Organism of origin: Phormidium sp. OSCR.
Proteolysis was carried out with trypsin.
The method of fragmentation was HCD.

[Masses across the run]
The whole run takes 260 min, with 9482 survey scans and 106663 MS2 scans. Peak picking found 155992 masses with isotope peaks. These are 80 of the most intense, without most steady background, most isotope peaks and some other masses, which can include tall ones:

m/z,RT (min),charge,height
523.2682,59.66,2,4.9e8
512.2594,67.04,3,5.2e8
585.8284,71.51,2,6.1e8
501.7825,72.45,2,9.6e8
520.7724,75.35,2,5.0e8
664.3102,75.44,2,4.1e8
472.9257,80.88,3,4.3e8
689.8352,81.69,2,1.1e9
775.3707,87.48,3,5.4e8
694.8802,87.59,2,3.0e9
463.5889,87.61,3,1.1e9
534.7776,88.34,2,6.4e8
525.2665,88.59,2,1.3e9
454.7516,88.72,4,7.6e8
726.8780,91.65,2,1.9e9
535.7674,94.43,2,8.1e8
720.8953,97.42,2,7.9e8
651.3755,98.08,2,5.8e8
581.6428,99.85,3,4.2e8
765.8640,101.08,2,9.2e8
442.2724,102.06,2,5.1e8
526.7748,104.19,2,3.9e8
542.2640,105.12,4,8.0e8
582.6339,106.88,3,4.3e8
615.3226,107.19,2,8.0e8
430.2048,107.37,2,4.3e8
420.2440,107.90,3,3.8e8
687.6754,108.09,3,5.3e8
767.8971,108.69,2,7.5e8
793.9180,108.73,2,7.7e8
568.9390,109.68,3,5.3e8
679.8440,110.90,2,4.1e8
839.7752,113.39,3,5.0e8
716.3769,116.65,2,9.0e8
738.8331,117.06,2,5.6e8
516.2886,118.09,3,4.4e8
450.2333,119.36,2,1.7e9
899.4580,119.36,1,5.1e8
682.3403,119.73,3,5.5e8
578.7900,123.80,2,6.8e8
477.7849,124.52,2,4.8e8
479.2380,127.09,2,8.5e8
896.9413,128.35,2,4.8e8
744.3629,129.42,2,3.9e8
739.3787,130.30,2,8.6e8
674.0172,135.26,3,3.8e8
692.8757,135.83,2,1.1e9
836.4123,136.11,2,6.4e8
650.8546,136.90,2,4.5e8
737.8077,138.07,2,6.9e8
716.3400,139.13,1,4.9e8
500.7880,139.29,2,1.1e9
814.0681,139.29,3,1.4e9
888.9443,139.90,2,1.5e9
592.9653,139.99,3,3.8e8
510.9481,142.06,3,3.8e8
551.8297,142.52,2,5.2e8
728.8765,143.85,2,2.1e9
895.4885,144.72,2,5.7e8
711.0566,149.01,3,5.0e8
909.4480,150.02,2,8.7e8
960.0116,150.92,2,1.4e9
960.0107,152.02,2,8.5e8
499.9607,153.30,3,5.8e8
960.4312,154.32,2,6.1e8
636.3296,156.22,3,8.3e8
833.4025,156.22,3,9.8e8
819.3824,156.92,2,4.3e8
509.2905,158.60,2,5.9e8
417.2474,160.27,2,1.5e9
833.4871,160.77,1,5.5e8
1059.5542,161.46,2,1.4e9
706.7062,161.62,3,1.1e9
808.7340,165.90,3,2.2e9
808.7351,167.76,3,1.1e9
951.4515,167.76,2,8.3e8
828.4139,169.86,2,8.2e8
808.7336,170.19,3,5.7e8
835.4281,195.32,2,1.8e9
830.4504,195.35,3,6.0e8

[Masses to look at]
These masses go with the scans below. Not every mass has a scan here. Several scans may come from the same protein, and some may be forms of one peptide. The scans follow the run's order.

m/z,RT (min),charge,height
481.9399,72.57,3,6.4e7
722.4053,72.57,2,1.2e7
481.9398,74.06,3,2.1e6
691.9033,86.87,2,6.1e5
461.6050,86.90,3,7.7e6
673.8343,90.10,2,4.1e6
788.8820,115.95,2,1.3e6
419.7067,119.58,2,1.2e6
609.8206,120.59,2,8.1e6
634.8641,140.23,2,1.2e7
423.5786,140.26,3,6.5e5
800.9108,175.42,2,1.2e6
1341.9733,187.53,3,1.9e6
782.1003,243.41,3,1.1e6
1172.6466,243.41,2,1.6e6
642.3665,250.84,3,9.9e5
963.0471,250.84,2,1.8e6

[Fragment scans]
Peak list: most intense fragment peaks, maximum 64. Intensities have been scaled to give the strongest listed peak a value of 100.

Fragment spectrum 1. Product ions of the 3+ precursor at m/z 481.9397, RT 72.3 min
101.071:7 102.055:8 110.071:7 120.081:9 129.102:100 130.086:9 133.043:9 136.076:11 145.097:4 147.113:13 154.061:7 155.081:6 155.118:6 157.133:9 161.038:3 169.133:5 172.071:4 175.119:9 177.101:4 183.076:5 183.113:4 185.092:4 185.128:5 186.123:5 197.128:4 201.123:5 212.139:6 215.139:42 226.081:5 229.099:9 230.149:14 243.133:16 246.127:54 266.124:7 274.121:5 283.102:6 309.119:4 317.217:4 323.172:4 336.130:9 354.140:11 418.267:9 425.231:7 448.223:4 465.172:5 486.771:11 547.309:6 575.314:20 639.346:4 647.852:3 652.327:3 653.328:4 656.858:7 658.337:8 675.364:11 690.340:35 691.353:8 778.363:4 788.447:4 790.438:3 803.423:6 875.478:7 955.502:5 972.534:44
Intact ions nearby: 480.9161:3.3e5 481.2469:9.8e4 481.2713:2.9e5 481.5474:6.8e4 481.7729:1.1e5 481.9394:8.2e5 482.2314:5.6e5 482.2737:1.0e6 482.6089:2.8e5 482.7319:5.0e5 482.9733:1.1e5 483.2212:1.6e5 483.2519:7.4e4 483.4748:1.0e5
Shortlist:
1) LETKPSIQETGIK (secure)
Assignments:
ion	m/z
Q immonium	101.071
E immonium	102.055
y1-H2O	129.102
y1-NH3	130.086
y1	147.113
y4-NH3²⁺	201.123
a2	215.139
b2	243.133
y3	317.217
y4	418.267
y9²⁺	486.771
y5	547.309
y12-H2O²⁺	656.858
y6-NH3	658.337
y6	675.364
y7	788.447
y8	875.478
y9-NH3	955.502
y9	972.534

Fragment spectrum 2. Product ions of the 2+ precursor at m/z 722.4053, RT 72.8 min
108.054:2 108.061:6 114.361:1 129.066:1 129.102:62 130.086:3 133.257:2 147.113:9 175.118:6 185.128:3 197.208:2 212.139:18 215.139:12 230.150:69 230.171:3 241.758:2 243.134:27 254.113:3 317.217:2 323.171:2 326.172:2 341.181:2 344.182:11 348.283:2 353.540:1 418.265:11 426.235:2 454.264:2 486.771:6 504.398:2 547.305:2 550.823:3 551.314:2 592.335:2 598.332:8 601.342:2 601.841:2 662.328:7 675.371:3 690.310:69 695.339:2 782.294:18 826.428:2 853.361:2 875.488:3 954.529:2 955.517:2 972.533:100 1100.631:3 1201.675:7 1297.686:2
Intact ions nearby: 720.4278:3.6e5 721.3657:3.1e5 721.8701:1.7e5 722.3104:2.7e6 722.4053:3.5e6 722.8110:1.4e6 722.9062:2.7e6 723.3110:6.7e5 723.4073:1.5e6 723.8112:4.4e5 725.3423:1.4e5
Same neutral mass as scan 1, at another charge. Recurring here: scan 1's y1, y3, y4, y5, y6, y8, y9 and y9²⁺.
Shortlist:
1) LETKPSIQETGIK (secure)
Assignments:
ion	m/z
y1-H2O	129.102
y1-NH3	130.086
y1	147.113
TK-H2O internal	212.139
a2	215.139
TK internal	230.150
b2	243.134
y3	317.217
b3-H2O	326.172
b3	344.182
y4	418.265
PSIQ internal	426.235
b4-H2O	454.264
y9²⁺	486.771
y5	547.305
y10²⁺	550.823
b5-H2O	551.314
y11-H2O²⁺	592.335
y11²⁺	601.342
y11²⁺ isotope	601.841
y6	675.371
y8	875.488
y9-H2O	954.529
y9-NH3	955.517
y9	972.533
y10	1100.631
y11	1201.675
b12	1297.686

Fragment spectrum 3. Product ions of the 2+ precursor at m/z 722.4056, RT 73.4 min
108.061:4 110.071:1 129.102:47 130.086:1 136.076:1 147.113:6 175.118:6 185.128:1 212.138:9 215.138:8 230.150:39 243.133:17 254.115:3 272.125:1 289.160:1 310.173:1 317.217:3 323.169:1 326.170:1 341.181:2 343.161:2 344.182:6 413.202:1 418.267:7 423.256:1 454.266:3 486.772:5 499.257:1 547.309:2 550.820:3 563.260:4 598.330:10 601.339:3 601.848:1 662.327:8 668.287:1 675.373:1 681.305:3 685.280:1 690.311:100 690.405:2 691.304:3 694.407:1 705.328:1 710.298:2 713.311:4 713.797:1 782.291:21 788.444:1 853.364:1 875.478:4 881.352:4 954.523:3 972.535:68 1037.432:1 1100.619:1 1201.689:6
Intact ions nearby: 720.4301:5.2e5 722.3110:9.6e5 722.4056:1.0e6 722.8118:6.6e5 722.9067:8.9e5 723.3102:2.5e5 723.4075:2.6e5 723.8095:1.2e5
The same precursor as scan 2. Recurring here: scan 2's y6, y8, y9, y9²⁺, y10, y10²⁺, y11 and y11²⁺.
Shortlist:
1) LETKPSIQETGIK (secure)
Assignments:
ion	m/z
y1-H2O	129.102
y1-NH3	130.086
y1	147.113
a2	215.138
b2	243.133
y3	317.217
b3-H2O	326.170
b3	344.182
y4	418.267
b4-H2O	454.266
y9²⁺	486.772
y5	547.309
y10²⁺	550.820
y11²⁺	601.339
y6	675.373
y7	788.444
y8	875.478
y9-H2O	954.523
y9	972.535
y10	1100.619
y11	1201.689

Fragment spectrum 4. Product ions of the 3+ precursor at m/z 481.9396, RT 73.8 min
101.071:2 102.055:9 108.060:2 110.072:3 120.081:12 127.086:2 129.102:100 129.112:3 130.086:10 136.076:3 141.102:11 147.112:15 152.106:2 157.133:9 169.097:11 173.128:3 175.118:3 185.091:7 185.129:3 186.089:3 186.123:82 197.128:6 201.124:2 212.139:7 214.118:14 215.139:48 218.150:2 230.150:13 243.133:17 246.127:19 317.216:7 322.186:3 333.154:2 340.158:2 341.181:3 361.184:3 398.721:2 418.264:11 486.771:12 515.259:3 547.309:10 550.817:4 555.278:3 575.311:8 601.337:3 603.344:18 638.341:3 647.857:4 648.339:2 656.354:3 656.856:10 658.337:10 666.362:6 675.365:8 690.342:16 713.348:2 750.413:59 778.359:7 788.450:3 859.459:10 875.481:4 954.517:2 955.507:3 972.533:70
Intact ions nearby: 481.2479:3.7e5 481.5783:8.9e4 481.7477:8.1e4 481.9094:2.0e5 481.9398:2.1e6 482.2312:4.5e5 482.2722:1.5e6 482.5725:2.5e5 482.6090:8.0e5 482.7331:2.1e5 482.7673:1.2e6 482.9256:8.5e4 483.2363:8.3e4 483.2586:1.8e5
The same precursor as scan 1, but 2 min later. The peaks in common include that scan's y3, y4, y5, y6, y7, y8, y9 and y9²⁺.
Shortlist:
1) LETKPSIQETGIK (secure)
Assignments:
ion	m/z
Q immonium	101.071
E immonium	102.055
y1-H2O	129.102
y1-NH3	130.086
y1	147.112
y4-NH3²⁺	201.124
a2	215.139
b2	243.133
y3	317.216
y4	418.264
y9²⁺	486.771
y5	547.309
y10²⁺	550.817
PSIQE internal	555.278
y11²⁺	601.337
b6-H2O	638.341
b6	656.354
y12-H2O²⁺	656.856
y6-NH3	658.337
y6	675.365
y7	788.450
y8	875.481
y9-H2O	954.517
y9-NH3	955.507
y9	972.533

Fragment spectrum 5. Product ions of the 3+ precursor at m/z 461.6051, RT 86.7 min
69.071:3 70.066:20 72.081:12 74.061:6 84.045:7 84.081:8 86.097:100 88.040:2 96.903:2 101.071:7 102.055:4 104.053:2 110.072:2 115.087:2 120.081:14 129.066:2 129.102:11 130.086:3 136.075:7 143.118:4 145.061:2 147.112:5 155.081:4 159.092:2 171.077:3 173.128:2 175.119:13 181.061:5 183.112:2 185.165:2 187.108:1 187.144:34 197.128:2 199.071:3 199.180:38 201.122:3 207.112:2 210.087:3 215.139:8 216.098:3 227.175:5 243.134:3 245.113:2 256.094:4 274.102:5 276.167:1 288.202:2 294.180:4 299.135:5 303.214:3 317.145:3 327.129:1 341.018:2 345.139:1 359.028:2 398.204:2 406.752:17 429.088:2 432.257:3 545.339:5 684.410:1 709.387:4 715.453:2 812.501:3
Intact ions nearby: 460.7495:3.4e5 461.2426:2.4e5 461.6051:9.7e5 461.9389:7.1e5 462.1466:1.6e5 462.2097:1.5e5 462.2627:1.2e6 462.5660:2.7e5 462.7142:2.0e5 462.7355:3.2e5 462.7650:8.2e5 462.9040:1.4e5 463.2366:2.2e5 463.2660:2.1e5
Shortlist:
1) LIESGAPGIIERK (secure)
Assignments:
ion	m/z
P immonium	70.066
y1²⁺	74.061
E-H2O immonium	84.045
K-NH3 immonium	84.081
L/I immonium	86.097
GA-CO internal	101.071
E immonium	102.055
GA internal	129.066
y1-H2O	129.102
y1-NH3	130.086
SG internal	145.061
y1	147.112
PG internal	155.081
a2	199.180
IE-CO internal	215.139
SGA internal	216.098
b2	227.175
IE internal	243.134
ESG-H2O internal	256.094
ESG internal	274.102
y2	303.214
ESGA internal	345.139
y7²⁺	406.752
y3	432.257
y4	545.339
y6	715.453
y7	812.501

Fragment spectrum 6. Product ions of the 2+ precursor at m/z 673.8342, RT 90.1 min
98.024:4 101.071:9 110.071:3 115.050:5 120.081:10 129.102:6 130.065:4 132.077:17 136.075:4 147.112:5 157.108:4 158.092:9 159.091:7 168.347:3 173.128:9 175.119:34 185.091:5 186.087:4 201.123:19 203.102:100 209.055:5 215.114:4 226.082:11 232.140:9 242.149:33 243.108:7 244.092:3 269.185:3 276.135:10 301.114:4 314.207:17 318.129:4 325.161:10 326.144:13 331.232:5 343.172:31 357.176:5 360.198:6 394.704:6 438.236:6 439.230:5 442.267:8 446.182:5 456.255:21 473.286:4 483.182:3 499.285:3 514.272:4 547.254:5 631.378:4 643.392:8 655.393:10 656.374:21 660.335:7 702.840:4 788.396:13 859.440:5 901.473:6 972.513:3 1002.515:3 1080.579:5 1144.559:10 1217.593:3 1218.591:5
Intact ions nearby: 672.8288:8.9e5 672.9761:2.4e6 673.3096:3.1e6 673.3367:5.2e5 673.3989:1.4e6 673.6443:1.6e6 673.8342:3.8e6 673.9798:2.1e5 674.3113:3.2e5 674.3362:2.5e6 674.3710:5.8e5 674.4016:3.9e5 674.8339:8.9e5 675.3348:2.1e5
Shortlist:
1) M(ox)KEAALQIAGDPS (secure)
Assignments:
ion	m/z
Q immonium	101.071
y2-H2O	185.091
y2	203.102
IAG internal	242.149
AGD internal	244.092
b2	276.135
y3	318.129
IAGD internal	357.176
b7²⁺	394.704
y5	446.182
b5	547.254
b6	660.335
b7	788.396
b8	901.473
b9	972.513
b11	1144.559

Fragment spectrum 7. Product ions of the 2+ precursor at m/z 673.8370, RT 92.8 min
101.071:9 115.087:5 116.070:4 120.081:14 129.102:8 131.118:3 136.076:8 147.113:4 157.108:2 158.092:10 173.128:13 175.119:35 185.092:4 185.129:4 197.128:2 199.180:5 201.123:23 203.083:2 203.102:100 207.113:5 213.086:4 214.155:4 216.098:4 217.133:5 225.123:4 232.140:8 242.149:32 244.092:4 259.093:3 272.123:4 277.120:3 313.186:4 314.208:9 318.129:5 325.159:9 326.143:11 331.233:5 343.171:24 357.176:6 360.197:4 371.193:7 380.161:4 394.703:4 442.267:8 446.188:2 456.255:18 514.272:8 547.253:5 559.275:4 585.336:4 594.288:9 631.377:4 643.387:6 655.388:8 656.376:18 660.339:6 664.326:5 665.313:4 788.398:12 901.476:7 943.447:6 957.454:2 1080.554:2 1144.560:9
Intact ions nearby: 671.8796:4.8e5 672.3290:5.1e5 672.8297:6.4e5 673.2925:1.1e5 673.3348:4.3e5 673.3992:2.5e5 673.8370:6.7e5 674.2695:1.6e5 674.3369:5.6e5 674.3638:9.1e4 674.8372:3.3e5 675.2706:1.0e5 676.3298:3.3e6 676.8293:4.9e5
The same precursor as scan 6, but 3 min later. Shared peaks include scan 6's b6, b7, b7²⁺, b8, b11, y2, y3 and y5.
Shortlist:
1) M(ox)KEAALQIAGDPS (secure)
Assignments:
ion	m/z
Q immonium	101.071
y2-H2O	185.092
y2	203.102
IAG internal	242.149
AGD internal	244.092
EAA internal	272.123
ALQ internal	313.186
y3	318.129
IAGD internal	357.176
b7²⁺	394.703
y5	446.188
b5	547.253
y6	559.275
b6	660.339
p-NH3²⁺	665.313
b7	788.398
b8	901.476
b11	1144.560

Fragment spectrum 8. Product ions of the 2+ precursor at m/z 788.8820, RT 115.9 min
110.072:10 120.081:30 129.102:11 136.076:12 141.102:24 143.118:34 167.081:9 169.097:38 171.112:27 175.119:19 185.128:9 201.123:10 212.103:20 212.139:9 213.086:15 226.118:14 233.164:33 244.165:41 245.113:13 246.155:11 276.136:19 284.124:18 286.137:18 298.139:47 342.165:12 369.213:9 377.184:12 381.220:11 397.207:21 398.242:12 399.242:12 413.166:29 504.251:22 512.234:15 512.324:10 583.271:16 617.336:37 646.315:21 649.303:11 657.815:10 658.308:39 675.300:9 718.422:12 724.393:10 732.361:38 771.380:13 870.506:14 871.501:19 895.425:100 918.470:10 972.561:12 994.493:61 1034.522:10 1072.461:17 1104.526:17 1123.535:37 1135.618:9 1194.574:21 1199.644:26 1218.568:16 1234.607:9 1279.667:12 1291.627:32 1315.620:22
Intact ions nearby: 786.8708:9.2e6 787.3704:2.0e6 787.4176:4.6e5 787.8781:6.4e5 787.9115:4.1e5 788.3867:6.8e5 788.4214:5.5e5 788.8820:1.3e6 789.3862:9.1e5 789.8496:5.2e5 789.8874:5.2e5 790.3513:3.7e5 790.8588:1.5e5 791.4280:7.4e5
Shortlist:
1) AVDPAEVYDINNTR (secure)
Assignments:
ion	m/z
Y immonium	136.076
a2	143.118
b2	171.112
y1	175.119
DPA internal	284.124
b3	286.137
PAE internal	298.139
PAEV internal	397.207
DPAE internal	413.166
y4	504.251
b6	583.271
y5	617.336
y11²⁺	646.315
PAEVYD internal	675.300
y6	732.361
y7	895.425
y8	994.493
y9	1123.535
y10	1194.574
y11	1291.627

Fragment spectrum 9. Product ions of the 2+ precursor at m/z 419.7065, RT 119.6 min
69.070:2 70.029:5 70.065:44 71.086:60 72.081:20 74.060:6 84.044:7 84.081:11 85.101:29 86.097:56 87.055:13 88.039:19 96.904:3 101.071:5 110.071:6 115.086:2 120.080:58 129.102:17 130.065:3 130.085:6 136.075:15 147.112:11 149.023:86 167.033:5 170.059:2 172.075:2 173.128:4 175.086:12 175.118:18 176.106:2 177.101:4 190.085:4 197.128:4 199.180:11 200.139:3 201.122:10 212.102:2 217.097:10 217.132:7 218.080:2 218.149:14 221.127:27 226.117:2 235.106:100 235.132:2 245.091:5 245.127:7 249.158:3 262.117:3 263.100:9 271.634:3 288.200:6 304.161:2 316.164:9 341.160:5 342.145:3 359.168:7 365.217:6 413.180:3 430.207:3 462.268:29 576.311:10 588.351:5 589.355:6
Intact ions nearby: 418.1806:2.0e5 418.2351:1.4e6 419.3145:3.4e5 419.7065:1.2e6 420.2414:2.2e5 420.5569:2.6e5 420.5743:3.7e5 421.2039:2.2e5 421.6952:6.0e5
Shortlist:
1) DFNPFAK (probable)
Assignments:
ion	m/z
P immonium	70.065
K-NH3 immonium	84.081
N immonium	87.055
a1	88.039
F immonium	120.080
y1-H2O	129.102
y1-NH3	130.085
y1	147.112
y2-H2O	200.139
y2-NH3	201.122
y2	218.149
a2	235.106
b2-H2O	245.091
b2	263.100
PFA internal	316.164
FNP internal	359.168
y3	365.217
NPFA internal	430.207
y4	462.268
y5	576.311

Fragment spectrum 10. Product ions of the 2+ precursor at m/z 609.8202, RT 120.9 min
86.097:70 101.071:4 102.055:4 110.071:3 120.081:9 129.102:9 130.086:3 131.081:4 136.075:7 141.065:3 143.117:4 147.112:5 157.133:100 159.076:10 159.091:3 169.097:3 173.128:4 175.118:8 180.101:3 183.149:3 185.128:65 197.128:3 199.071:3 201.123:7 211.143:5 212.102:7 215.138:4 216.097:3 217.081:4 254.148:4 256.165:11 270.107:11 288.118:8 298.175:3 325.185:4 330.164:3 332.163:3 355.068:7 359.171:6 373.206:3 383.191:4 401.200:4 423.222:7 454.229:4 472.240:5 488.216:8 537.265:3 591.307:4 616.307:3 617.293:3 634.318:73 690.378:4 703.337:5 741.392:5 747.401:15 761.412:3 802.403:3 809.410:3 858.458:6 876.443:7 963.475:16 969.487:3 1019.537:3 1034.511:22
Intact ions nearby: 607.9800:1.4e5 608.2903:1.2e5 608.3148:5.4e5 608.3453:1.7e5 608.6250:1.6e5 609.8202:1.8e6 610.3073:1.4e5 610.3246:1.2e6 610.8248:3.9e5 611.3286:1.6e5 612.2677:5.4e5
Shortlist:
1) ALASEIPNFEK (secure)
Assignments:
ion	m/z
L/I immonium	86.097
E immonium	102.055
F immonium	120.081
y1-H2O	129.102
y1-NH3	130.086
AS-CO internal	131.081
AS-H2O internal	141.065
y1	147.112
a2	157.133
AS internal	159.076
IP-CO internal	183.149
b2	185.128
SE-H2O internal	199.071
IP internal	211.143
PN internal	212.102
SE internal	217.081
b3	256.165
ASE-H2O internal	270.107
ASE internal	288.118
b4-H2O	325.185
SEI internal	330.164
PNF internal	359.171
LASE internal	401.200
y3	423.222
b5-H2O	454.229
b5	472.240
PNFE internal	488.216
y4	537.265
y5-H2O	616.307
y5-NH3	617.293
y5	634.318
y6	747.401
y7	876.443
y8	963.475
y9	1034.511

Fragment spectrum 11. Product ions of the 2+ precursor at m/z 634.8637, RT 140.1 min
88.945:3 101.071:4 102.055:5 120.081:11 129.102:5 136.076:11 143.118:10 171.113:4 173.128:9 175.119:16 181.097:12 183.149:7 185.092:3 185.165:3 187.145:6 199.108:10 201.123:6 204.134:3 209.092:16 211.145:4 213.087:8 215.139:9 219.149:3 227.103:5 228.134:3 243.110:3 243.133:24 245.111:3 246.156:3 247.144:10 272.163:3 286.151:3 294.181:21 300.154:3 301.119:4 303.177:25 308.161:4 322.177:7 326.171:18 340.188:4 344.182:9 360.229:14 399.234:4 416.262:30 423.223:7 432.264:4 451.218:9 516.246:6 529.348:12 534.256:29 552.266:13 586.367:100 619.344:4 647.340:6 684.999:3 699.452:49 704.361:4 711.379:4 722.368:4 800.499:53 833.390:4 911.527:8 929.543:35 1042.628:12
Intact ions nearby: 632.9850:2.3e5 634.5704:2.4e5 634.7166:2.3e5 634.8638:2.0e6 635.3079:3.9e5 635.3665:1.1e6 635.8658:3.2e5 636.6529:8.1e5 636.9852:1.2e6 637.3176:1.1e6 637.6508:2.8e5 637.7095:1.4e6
Shortlist:
1) EPIETIGIIGAR (secure)
Assignments:
ion	m/z
a1	102.055
IG-CO internal	143.118
IG internal	171.113
y1	175.119
PI-CO internal	183.149
TI-CO internal	187.145
a2	199.108
b2-H2O	209.092
PI internal	211.145
TI internal	215.139
b2	227.103
IE internal	243.133
y2	246.156
y3-NH3	286.151
y3	303.177
b3-H2O	322.177
IET-H2O internal	326.171
b3	340.188
IET internal	344.182
y4-NH3	399.234
y4	416.262
b4-H2O	451.218
y5	529.348
b5-H2O	552.266
y6	586.367
y7	699.452
b7-H2O	722.368
y8	800.499
y9-H2O	911.527
y9	929.543
y10	1042.628

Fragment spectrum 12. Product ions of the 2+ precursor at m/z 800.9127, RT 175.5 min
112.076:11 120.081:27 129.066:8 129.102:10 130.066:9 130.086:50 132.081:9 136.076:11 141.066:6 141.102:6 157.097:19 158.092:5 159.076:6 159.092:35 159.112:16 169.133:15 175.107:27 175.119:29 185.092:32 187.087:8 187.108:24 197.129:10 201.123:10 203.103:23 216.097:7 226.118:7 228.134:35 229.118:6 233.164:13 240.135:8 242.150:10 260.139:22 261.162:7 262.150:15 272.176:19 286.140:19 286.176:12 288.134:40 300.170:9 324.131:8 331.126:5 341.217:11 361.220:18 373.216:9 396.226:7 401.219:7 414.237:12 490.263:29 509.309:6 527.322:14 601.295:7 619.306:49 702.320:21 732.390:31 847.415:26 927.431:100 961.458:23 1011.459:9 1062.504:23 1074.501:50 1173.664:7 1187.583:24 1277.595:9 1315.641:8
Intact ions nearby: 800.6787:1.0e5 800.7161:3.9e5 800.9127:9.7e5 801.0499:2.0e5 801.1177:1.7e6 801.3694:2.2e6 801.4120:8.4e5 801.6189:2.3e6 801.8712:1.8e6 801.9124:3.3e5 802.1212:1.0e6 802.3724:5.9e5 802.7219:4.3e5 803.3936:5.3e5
Shortlist:
1) SVVQLFPQPWEDR (secure)
Assignments:
ion	m/z
F immonium	120.081
y1-NH3	158.092
W immonium	159.092
a2	159.112
y1	175.119
b2	187.108
b3	286.176
VQL internal	341.217
b4-H2O	396.226
b4	414.237
b5-H2O	509.309
b5	527.322
y5	702.320
y7	927.431
y8	1074.501
y9	1187.583
y10	1315.641
Further peaks fit a co-eluting peptide: TTTWIWNLHADAHDFDSQTNDLEEVSR (4+, m/z 801.12): b2 203.103, y2 262.150, y3 361.220, y4 490.263, y5 619.306, y6 732.390, y7 847.415, y8 961.458, y9 1062.504, y11 1277.595

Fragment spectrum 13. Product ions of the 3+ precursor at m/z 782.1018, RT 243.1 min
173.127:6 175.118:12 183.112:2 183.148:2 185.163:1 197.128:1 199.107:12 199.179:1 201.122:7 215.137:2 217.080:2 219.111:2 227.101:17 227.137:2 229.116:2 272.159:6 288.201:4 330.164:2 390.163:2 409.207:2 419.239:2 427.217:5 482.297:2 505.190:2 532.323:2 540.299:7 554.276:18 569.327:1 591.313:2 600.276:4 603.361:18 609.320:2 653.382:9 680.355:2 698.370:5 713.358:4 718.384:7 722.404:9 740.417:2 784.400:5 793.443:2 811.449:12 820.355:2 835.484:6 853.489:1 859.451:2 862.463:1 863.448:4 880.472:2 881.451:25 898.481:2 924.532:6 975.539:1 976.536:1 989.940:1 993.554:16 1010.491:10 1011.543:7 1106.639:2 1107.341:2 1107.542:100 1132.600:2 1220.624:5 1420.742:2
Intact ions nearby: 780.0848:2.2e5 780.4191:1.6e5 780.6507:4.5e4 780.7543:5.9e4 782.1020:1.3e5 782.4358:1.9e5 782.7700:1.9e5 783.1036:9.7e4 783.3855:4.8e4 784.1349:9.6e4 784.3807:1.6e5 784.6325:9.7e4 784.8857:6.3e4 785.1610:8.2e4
Shortlist: none found

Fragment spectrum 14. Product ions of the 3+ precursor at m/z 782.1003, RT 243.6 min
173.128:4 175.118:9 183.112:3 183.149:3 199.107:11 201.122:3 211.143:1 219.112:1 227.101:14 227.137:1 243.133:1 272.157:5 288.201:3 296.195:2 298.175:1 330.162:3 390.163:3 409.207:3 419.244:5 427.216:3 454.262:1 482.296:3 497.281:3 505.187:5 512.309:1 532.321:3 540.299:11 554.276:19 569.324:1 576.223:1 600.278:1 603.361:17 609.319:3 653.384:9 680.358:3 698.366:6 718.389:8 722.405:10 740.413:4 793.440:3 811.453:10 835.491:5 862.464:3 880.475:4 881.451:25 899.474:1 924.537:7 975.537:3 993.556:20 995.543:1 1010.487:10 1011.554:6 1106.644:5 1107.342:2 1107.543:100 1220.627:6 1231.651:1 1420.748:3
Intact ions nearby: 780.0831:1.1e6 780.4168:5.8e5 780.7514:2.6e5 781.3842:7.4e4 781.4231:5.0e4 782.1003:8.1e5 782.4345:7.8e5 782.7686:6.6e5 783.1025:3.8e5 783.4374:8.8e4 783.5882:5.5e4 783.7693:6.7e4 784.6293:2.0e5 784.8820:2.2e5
Shortlist: no confident match

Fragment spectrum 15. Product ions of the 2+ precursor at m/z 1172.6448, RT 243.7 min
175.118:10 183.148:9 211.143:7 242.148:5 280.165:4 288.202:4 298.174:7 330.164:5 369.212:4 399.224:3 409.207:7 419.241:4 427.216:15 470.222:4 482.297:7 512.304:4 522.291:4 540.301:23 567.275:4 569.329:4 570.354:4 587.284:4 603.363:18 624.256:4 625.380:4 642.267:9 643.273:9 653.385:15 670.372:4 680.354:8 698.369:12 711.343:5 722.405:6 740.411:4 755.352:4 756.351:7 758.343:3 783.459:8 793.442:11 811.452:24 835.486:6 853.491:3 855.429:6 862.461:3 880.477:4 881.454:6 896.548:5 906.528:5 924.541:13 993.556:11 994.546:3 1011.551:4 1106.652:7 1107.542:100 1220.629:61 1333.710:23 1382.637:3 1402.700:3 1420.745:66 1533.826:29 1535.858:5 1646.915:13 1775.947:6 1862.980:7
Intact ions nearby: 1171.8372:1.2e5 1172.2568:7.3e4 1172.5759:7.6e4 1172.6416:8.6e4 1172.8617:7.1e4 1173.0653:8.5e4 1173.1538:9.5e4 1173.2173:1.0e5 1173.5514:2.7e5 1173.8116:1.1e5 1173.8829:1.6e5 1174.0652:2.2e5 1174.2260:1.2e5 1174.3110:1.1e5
Shortlist: unassigned

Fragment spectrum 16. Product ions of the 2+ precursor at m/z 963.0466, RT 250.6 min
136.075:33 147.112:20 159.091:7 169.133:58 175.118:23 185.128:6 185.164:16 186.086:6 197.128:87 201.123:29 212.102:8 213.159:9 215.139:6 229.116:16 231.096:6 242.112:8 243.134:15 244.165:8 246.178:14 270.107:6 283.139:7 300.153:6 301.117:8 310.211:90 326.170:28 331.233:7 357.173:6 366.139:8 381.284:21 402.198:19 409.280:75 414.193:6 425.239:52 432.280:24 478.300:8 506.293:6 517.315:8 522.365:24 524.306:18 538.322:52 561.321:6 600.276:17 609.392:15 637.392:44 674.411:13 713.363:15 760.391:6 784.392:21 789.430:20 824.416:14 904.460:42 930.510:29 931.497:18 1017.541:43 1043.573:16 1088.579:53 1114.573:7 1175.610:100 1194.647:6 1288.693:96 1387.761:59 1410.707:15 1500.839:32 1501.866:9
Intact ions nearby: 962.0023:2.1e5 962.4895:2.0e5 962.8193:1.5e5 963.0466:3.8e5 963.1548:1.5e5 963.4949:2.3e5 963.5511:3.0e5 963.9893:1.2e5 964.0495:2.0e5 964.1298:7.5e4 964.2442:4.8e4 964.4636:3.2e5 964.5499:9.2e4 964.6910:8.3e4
Shortlist:
1) DIPVLVISALDDIESVVK (secure)
Assignments:
ion	m/z
y1	147.112
PV-CO internal	169.133
AL internal	185.128
VL-CO internal	185.164
PV internal	197.128
a2	201.123
VL internal	213.159
IE-CO internal	215.139
b2	229.116
IE internal	243.134
y2	246.178
ALD internal	300.153
IPV internal	310.211
b3	326.170
PVLV internal	409.280
b4	425.239
y4	432.280
PVLVI internal	522.365
b5	538.322
y5	561.321
a6	609.392
b6	637.392
y6	674.411
y7	789.430
y8	904.460
y9	1017.541
y10	1088.579
y11	1175.610
y12	1288.693
y13	1387.761
y14	1500.839

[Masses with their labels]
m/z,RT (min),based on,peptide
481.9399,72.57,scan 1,LETKPSIQETGIK
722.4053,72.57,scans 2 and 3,LETKPSIQETGIK
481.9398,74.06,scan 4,LETKPSIQETGIK
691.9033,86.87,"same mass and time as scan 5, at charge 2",LIESGAPGIIERK
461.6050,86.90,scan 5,LIESGAPGIIERK
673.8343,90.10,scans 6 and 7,M(ox)KEAALQIAGDPS
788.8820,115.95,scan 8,AVDPAEVYDINNTR
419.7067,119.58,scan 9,DFNPFAK
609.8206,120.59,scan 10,ALASEIPNFEK
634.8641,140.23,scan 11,EPIETIGIIGAR
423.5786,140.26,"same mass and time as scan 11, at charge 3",EPIETIGIIGAR
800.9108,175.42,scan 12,SVVQLFPQPWEDR
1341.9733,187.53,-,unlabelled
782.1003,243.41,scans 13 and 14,unlabelled
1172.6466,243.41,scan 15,unlabelled
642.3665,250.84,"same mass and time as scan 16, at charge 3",DIPVLVISALDDIESVVK
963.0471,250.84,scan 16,DIPVLVISALDDIESVVK